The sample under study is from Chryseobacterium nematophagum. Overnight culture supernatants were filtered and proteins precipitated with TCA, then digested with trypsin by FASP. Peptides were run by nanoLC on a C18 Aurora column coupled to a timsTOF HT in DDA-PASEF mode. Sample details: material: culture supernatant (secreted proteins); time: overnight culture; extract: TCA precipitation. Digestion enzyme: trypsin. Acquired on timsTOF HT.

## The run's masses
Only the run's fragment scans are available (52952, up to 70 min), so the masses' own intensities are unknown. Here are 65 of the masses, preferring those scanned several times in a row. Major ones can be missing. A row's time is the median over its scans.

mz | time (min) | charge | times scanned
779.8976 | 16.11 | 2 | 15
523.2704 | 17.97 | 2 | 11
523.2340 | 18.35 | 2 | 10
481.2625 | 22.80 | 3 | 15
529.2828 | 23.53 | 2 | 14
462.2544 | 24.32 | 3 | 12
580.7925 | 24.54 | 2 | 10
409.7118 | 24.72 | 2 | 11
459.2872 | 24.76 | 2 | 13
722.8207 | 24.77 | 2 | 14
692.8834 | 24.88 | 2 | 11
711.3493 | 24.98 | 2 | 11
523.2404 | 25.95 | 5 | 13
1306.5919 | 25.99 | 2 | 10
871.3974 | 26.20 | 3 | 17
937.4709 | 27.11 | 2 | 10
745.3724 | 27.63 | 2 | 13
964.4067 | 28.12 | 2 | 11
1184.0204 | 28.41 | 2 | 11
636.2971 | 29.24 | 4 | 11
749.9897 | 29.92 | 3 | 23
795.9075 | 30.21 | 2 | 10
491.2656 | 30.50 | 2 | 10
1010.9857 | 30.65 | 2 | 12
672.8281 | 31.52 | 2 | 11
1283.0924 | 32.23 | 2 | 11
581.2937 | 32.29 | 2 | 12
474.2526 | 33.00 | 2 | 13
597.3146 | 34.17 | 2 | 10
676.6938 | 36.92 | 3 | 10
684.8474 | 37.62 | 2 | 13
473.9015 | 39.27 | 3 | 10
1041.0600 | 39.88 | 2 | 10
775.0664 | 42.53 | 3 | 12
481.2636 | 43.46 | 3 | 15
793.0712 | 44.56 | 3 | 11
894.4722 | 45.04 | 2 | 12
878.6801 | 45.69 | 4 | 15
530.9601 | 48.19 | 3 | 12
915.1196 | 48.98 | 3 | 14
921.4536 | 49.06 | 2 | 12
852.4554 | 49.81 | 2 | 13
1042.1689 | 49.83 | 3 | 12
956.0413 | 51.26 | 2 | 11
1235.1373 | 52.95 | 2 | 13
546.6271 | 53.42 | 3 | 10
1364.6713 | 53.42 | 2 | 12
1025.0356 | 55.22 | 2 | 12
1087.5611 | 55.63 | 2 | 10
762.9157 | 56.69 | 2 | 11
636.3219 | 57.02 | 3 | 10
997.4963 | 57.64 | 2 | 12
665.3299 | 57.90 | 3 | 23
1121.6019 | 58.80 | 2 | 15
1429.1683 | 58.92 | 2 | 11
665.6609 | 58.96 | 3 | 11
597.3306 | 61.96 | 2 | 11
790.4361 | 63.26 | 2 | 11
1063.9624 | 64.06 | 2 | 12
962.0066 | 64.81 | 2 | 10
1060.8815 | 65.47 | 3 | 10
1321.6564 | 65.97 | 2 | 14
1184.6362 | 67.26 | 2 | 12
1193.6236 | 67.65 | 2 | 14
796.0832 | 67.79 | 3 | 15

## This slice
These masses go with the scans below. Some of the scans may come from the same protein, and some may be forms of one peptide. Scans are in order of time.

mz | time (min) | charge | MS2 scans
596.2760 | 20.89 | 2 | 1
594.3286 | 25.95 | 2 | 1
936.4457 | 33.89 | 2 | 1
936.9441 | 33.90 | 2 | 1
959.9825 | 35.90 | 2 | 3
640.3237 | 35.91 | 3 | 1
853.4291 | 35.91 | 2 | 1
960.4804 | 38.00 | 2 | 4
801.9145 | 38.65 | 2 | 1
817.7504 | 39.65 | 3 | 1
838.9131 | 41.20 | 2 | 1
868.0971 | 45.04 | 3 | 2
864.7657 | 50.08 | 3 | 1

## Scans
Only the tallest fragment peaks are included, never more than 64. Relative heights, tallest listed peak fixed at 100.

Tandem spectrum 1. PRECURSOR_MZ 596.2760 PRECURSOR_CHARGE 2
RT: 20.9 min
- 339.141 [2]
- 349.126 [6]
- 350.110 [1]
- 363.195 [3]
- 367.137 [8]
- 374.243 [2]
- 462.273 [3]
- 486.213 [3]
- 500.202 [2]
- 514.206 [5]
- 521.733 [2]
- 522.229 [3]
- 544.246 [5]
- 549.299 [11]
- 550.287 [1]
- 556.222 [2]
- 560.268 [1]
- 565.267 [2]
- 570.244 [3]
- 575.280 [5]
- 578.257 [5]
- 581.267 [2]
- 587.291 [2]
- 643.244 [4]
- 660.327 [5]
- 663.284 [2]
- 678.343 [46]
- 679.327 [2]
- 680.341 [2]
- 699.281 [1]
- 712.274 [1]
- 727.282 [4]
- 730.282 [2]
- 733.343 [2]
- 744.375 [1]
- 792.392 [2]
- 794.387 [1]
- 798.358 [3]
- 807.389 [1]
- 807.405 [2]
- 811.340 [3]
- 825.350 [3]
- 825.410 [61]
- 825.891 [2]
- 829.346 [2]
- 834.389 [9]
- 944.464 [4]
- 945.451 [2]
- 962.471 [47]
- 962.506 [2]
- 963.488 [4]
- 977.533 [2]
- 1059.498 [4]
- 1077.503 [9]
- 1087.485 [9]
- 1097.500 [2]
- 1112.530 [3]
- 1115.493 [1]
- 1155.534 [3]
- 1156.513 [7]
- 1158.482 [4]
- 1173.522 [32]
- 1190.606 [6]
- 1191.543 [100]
Leading candidate: NDHFESVTSR
Match probability: 0.99
Explained peaks:
y3: 363.195
y4: 462.273
y5: 549.299
y6: 678.343
y7: 825.410
y8: 962.471
y9: 1077.503
b3: 367.137
b4: 514.206
b5: 643.244
b6: 730.282
b7: 829.346
y6-H2O: 660.327
y7-H2O: 807.405
y8-H2O: 944.464
y8-NH3: 945.451
y9-H2O: 1059.498
b3-H2O: 349.126
b3-NH3: 350.110
b6-H2O: 712.274
b7-H2O: 811.340
a3: 339.141
a4: 486.213
p: 1191.543

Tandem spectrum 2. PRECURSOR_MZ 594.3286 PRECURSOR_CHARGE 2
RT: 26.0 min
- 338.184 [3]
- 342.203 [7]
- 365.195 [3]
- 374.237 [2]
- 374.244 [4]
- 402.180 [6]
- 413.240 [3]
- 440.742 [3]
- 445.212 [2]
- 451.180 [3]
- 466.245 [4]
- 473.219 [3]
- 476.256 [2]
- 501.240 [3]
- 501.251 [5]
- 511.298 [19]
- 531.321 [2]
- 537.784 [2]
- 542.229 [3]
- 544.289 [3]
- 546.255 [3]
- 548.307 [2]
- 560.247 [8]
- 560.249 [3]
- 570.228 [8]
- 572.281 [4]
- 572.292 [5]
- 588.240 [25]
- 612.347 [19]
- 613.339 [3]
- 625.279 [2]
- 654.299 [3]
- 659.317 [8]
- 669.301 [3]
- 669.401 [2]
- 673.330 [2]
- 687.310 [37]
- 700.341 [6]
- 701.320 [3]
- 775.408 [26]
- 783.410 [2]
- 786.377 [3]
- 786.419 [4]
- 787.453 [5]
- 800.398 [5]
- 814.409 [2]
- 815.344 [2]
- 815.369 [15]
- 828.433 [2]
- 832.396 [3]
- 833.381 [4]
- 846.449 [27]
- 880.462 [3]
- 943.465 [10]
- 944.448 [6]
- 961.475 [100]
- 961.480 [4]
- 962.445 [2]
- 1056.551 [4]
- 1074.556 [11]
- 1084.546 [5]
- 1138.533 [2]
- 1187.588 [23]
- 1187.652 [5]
Leading candidate: LIDAYTHVQK
Match probability: 0.99
Explained peaks:
y3: 374.237
y4: 511.298
y5: 612.347
y6: 775.408
y7: 846.449
y8: 961.475
y9: 1074.556
y9²⁺: 537.784
b3: 342.203
b4: 413.240
b7: 814.409
y7-H2O: 828.433
y8-H2O: 943.465
y8-NH3: 944.448
y9-H2O: 1056.551
a7: 786.419
internal THV: 338.184
internal HVQ: 365.195
internal YTH: 402.180
internal DAYT: 451.180
internal THVQ: 466.245

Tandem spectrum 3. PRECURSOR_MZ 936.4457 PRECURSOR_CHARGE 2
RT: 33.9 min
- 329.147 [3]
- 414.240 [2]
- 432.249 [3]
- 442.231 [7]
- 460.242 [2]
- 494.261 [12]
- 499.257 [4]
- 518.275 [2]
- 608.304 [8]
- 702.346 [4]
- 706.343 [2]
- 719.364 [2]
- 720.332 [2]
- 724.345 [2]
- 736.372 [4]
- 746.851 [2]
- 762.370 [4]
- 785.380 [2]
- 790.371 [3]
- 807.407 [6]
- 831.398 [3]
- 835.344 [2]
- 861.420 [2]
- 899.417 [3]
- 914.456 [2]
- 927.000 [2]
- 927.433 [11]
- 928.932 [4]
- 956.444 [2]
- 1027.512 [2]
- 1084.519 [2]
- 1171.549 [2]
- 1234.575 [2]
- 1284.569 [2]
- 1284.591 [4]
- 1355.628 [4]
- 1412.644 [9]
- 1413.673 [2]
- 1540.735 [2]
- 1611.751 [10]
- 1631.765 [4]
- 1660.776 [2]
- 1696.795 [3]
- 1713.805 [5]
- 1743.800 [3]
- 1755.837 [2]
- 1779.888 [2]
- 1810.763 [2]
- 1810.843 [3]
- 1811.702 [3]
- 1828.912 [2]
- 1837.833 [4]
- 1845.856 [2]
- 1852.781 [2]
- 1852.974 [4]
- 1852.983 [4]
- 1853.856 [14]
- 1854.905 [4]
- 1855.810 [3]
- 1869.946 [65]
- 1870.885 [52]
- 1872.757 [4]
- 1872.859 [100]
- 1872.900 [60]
Leading candidate: SATSIGANSFEAQNPYSK
Match probability: 0.99
Explained peaks:
y4: 494.261
y5: 608.304
y6: 736.372
y7: 807.407
y11: 1284.591
y12: 1355.628
y13: 1412.644
y16: 1713.805
b5: 460.242
b8: 702.346
y7-NH3: 790.371
y16-NH3: 1696.795
b4-H2O: 329.147
b5-H2O: 442.231
b6-H2O: 499.257
a5: 432.249
p-H2O²⁺: 927.433

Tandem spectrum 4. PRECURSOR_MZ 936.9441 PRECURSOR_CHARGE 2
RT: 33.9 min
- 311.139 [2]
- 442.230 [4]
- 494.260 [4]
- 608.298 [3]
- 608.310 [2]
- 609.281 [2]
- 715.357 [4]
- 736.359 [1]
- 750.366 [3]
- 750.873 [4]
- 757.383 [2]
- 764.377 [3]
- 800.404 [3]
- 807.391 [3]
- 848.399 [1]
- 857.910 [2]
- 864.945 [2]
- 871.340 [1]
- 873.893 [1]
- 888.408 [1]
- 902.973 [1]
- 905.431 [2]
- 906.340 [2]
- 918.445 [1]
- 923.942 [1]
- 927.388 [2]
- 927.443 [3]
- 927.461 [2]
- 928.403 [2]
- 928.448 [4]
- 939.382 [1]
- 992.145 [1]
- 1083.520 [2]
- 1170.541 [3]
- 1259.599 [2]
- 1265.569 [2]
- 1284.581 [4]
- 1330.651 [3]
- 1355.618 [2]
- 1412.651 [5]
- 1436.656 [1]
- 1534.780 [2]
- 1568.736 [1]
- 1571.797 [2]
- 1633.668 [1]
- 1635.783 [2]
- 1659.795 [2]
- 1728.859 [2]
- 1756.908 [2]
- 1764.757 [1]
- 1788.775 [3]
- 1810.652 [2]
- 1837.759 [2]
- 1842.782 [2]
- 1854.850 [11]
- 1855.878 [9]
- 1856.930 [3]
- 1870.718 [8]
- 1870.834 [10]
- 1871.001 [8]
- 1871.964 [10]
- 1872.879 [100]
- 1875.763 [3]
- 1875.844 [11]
Leading candidate: SATSIGANSFEAQNPYSK picked at isotope +1
Match probability: 0.90
Explained peaks:
y4: 494.260
y5: 608.298
y6: 736.359
y7: 807.391
y9: 1083.520
y10: 1170.541
y11: 1284.581
y12: 1355.618
y13: 1412.651
y16-H2O²⁺: 848.399
b5-H2O: 442.230
p-H2O²⁺: 927.443

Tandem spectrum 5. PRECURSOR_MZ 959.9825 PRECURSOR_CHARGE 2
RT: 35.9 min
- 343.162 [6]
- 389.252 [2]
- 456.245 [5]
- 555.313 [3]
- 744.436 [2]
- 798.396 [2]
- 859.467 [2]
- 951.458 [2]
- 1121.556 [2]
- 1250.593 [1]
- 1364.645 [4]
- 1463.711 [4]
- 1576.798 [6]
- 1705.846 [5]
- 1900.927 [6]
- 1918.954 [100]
Leading candidate: NVEIVNEFDDNQIKNK
Match probability: 0.99
Explained peaks:
y3: 389.252
y6: 744.436
y7: 859.467
y9: 1121.556
y10: 1250.593
y11: 1364.645
y12: 1463.711
y13: 1576.798
y14: 1705.846
b3: 343.162
b4: 456.245
b5: 555.313
b7: 798.396
p-NH3²⁺: 951.458
p: 1918.954

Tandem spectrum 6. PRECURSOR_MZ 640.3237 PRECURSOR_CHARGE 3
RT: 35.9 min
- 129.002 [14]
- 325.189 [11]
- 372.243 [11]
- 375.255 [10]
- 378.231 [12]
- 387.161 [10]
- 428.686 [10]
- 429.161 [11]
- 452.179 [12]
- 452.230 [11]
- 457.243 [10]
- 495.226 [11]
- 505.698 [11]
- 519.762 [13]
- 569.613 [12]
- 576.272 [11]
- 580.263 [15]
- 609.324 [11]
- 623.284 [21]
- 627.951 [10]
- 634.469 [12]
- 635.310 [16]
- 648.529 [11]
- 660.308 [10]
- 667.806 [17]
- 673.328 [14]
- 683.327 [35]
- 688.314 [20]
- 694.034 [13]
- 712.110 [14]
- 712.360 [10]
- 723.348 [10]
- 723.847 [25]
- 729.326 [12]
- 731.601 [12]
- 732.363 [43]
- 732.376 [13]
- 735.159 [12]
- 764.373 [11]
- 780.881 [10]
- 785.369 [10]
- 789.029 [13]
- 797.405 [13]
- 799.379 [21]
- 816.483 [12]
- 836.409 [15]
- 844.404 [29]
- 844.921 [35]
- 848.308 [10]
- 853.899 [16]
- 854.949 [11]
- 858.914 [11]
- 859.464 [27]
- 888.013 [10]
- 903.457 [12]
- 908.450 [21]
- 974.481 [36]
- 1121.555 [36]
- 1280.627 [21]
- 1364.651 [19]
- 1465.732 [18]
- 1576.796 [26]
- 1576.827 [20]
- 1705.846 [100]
Same neutral mass as scan 5, in a different charge state and at about the same time. Shared peaks include scan 5's y7, y9, y11, y13 and y14.
Leading candidate: NVEIVNEFDDNQIKNK
Match probability: 0.90
Explained peaks:
y7: 859.464
y8: 974.481
y9: 1121.555
y11: 1364.651
y12²⁺: 732.363
y13: 1576.796
y14: 1705.846
y12-H2O²⁺: 723.348
y12-NH3²⁺: 723.847
y14-H2O²⁺: 844.404
y14-NH3²⁺: 844.921

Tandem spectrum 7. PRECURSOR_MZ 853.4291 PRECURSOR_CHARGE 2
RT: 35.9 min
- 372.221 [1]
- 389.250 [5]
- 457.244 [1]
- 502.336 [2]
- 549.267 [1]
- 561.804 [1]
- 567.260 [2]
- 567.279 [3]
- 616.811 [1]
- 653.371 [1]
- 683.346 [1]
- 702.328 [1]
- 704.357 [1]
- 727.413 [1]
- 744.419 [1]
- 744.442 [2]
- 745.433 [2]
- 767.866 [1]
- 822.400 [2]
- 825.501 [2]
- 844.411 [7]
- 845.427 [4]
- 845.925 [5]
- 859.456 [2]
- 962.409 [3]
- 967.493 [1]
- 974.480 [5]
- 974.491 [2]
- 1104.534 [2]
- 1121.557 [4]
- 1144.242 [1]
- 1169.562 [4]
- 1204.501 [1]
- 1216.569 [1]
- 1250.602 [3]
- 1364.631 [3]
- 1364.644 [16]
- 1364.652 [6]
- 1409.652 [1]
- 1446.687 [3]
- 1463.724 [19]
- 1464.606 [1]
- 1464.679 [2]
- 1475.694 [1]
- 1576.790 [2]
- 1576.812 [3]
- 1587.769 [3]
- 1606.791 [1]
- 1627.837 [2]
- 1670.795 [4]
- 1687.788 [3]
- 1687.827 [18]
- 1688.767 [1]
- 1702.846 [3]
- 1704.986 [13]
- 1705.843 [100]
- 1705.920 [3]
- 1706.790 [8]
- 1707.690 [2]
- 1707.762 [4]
Against scan 6, the neutral mass is about 213.11 Da lighter. Recurring here: scan 6's y7, y8, y9, y11 and y13.
Leading candidate: EIVNEFDDNQIKNK
Match probability: 0.99
Explained peaks:
y3: 389.250
y4: 502.336
y6: 744.442
y7: 859.456
y8: 974.491
y9: 1121.557
y10: 1250.602
y11: 1364.644
y12: 1463.724
y13: 1576.790
b8: 962.409
b10: 1204.501
y3-NH3: 372.221
y6-NH3: 727.413
y9-NH3: 1104.534
y12-NH3: 1446.687
b5-H2O: 567.279
p-H2O²⁺: 844.411
p: 1705.843

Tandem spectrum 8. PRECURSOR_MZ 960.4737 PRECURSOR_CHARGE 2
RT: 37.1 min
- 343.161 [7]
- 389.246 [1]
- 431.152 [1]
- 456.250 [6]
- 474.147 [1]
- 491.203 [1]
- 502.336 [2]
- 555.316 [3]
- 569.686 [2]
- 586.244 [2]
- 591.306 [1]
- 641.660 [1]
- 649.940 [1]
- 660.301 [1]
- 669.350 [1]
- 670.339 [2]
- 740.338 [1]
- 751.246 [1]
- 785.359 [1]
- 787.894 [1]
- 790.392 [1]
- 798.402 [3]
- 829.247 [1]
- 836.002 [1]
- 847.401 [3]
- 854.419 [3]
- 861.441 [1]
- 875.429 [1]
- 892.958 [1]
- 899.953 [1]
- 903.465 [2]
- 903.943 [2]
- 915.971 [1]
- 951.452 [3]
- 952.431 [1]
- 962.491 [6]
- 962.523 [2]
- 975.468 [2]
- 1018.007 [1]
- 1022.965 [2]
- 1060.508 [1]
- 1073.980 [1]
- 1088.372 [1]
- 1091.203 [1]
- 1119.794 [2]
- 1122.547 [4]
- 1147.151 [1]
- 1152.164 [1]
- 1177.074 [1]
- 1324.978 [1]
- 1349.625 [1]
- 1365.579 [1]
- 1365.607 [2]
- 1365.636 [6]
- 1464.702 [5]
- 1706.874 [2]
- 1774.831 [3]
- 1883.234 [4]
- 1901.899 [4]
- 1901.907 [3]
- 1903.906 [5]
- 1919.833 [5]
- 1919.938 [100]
Relative to scan 5, this peptide measures about 0.98 Da heavier. Shared peaks include scan 5's b3, b4, b5, b7 and y3. Moved by the same mass: that scan's y9 to 1122.547, y11 to 1365.636, y12 to 1464.702.
Leading candidate: NVEIVNEFDDNQ(deam)IKNK
Match probability: 0.65
Alternatives: NVEIVNEFDDN(deam)QIKNK (confidence 0.30)
Explained peaks for the leading candidate:
y3: 389.246
y4: 502.336
y8: 975.468
y9: 1122.547
y11: 1365.636
y12: 1464.702
y15²⁺: 903.465
b3: 343.161
b4: 456.250
b5: 555.316
b6: 669.350
b7: 798.402
b9: 1060.508
p: 1919.938

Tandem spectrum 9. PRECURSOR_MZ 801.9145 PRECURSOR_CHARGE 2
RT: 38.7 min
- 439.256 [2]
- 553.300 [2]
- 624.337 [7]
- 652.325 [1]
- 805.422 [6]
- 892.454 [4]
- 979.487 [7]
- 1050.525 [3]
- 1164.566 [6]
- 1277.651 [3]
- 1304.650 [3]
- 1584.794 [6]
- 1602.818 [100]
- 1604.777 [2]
Leading candidate: unassigned

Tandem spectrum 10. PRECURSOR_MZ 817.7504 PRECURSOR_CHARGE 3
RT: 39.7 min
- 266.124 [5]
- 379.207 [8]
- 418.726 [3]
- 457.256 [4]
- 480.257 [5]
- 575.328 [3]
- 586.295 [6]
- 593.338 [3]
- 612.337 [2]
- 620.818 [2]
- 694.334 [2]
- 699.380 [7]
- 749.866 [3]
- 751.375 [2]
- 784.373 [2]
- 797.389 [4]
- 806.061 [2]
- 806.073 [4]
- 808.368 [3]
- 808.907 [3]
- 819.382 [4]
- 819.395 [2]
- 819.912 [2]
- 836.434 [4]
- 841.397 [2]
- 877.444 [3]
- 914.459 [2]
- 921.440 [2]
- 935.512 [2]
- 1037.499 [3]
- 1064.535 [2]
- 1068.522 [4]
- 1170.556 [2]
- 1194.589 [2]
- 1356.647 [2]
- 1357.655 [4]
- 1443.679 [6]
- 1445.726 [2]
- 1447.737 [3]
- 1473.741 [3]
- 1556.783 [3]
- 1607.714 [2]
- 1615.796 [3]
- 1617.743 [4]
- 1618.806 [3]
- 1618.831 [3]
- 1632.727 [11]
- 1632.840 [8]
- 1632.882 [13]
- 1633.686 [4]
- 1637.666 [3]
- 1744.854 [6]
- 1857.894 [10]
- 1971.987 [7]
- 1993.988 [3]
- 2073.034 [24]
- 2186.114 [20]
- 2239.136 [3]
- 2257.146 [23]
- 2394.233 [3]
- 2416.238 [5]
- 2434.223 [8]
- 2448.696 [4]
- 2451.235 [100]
Leading candidate: GHAITINSTLSYEEVHLEGPQR
Match probability: 0.99
Explained peaks:
y4: 457.256
y5: 586.295
y6: 699.380
y7: 836.434
y7²⁺: 418.726
y8: 935.512
y9: 1064.535
y11: 1356.647
y12: 1443.679
y13: 1556.783
y15: 1744.854
y17: 1971.987
y18: 2073.034
y19: 2186.114
y20: 2257.146
y21: 2394.233
b3: 266.124
b4: 379.207
b5: 480.257
b6: 593.338
b13²⁺: 694.334
b15: 1615.796
y7-NH3: 819.395
y16-NH3²⁺: 921.440
y20-H2O: 2239.136
b6-H2O: 575.328
b9-H2O: 877.444
b12-H2O²⁺: 620.818
b14-H2O²⁺: 749.866
p: 2451.235

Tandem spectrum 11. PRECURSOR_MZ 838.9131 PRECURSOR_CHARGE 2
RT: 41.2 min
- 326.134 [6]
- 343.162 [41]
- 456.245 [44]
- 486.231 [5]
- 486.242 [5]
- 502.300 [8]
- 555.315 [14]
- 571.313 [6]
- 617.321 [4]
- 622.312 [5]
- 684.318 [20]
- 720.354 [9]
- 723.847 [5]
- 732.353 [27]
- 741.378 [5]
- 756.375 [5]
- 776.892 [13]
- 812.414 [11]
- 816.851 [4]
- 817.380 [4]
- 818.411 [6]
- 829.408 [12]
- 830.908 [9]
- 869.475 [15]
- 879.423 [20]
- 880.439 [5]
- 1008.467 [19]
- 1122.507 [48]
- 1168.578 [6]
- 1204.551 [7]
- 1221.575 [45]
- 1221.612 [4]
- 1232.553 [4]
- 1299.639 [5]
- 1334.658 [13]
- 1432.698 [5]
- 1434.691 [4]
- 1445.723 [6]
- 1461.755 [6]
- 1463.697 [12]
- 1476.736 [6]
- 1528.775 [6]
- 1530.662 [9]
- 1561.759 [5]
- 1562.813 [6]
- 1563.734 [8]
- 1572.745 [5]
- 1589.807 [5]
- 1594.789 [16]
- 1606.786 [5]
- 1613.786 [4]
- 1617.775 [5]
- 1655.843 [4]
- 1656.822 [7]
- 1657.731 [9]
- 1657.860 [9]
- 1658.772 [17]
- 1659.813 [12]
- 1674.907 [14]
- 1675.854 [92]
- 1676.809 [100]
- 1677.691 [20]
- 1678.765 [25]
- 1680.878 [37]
Compared with scan 6, this peptide measures about 242.14 Da lighter. Moved by the same mass: scan 6's y7 to 617.321 (y5 here), y8 to 732.353 (y6 here), y9 to 879.423 (y7 here), y11 to 1122.507 (y9 here), y13 to 1334.658 (y11 here).
Leading candidate: NVEIVNEFDDNQIK
Match probability: 0.99
Explained peaks:
y4: 502.300
y5: 617.321
y6: 732.353
y7: 879.423
y8: 1008.467
y9: 1122.507
y10: 1221.575
y11: 1334.658
y12: 1463.697
b3: 343.162
b4: 456.245
b5: 555.315
y10-NH3: 1204.551
y12-NH3²⁺: 723.847
b3-NH3: 326.134
p: 1676.809

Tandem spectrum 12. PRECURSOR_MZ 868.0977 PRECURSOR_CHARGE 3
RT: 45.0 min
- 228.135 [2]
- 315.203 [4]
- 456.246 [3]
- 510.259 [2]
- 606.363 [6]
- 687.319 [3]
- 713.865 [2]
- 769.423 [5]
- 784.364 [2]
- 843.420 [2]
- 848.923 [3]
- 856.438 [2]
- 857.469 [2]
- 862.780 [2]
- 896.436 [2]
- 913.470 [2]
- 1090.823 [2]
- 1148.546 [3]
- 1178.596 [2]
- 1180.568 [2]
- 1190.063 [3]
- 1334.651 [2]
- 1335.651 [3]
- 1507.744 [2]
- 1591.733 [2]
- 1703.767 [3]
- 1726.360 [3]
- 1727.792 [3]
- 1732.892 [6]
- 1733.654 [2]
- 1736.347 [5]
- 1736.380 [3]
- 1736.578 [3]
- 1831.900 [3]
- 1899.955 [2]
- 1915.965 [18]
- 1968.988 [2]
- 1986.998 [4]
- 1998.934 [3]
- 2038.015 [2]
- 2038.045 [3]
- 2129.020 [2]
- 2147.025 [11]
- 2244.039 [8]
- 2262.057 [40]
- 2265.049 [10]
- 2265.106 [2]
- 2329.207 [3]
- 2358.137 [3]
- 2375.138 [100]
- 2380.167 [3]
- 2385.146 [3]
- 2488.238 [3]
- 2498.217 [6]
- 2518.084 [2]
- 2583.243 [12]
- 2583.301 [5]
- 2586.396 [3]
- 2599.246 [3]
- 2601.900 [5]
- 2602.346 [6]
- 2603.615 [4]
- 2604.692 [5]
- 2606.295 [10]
Leading candidate: NIIDC(cam)APNLKEWEYSYYKPAK
Match probability: 0.99
Explained peaks:
y3: 315.203
y5: 606.363
y6: 769.423
y8²⁺: 510.259
y10: 1334.651
y15: 1915.965
y16: 1986.998
y17: 2147.025
y18: 2262.057
y19: 2375.138
y20: 2488.238
b2: 228.135
b4: 456.246
b6: 687.319
b7: 784.364
b19: 2385.146
y16-H2O: 1968.988
y17-H2O: 2129.020
y18-H2O: 2244.039
y19-NH3: 2358.137
y10 M+1: 1335.651

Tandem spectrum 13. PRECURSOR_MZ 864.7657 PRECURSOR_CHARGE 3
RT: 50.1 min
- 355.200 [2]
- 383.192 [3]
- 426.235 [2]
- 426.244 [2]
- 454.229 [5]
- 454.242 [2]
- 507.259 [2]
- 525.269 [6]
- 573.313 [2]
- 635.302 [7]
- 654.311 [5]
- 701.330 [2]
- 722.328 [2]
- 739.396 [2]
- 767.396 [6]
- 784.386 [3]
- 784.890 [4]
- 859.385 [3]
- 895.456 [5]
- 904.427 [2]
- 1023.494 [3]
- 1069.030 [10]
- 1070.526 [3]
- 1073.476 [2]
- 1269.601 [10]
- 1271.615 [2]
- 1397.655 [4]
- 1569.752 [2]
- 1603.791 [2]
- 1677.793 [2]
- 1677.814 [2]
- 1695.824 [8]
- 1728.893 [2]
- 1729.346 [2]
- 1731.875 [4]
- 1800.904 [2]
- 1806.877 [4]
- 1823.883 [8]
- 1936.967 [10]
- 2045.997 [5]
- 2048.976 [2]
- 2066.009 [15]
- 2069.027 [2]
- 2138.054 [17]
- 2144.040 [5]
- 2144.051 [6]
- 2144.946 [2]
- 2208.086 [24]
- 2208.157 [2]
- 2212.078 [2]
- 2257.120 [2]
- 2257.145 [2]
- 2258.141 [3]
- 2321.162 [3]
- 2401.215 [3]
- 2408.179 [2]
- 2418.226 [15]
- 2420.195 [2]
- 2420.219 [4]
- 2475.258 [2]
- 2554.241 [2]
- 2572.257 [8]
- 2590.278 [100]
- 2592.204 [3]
Leading candidate: ATYLVDETGKIFHESVNDMPLGR
Match probability: 0.90
Explained peaks:
y5: 573.313
y12²⁺: 701.330
y16: 1800.904
y19: 2144.040
y20: 2257.120
y21: 2420.195
y20 M+1: 2258.141

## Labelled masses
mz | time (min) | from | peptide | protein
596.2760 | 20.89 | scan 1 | NDHFESVTSR | Uncharacterized protein (A0A3M7TIA7)
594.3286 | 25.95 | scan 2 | LIDAYTHVQK | Thioredoxin peroxidase (A0A3M7LD33)
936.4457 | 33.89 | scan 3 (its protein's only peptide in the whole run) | SATSIGANSFEAQNPYSK | Four helix bundle protein (A0A3M7LEA8) (rests on one peptide)
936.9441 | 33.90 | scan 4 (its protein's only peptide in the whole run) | SATSIGANSFEAQNPYSK picked at isotope +1 | Four helix bundle protein (A0A3M7LEA8) (rests on one peptide)
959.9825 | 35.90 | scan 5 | NVEIVNEFDDNQIKNK | DUF695 domain-containing protein (A0A3M7LAE1)
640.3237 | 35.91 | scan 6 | NVEIVNEFDDNQIKNK | DUF695 domain-containing protein (A0A3M7LAE1)
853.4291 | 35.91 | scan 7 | EIVNEFDDNQIKNK | DUF695 domain-containing protein (A0A3M7LAE1)
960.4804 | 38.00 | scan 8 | NVEIVNEFDDNQ(deam)IKNK (site uncertain) | DUF695 domain-containing protein (A0A3M7LAE1)
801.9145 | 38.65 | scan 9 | unknown | -
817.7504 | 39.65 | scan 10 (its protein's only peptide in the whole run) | GHAITINSTLSYEEVHLEGPQR | surE (rests on one peptide)
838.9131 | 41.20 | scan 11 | NVEIVNEFDDNQIK | DUF695 domain-containing protein (A0A3M7LAE1)
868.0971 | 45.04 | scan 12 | NIIDC(cam)APNLKEWEYSYYKPAK | DUF695 domain-containing protein (A0A3M7LAE1)
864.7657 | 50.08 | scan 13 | ATYLVDETGKIFHESVNDMPLGR | Thioredoxin peroxidase (A0A3M7LD33)

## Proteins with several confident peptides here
- Scans 2 and 13: 2 peptides of Thioredoxin peroxidase (D1632_09930, A0A3M7LD33). These scans cover residues 141-163 and 171-180 of its 210 residues.
- Scans 5, 6, 7, 8, 11 and 12: 4 peptides of DUF695 domain-containing protein (D1632_15400, A0A3M7LAE1). These scans cover residues 73-93 and 168-183 of its 197 residues.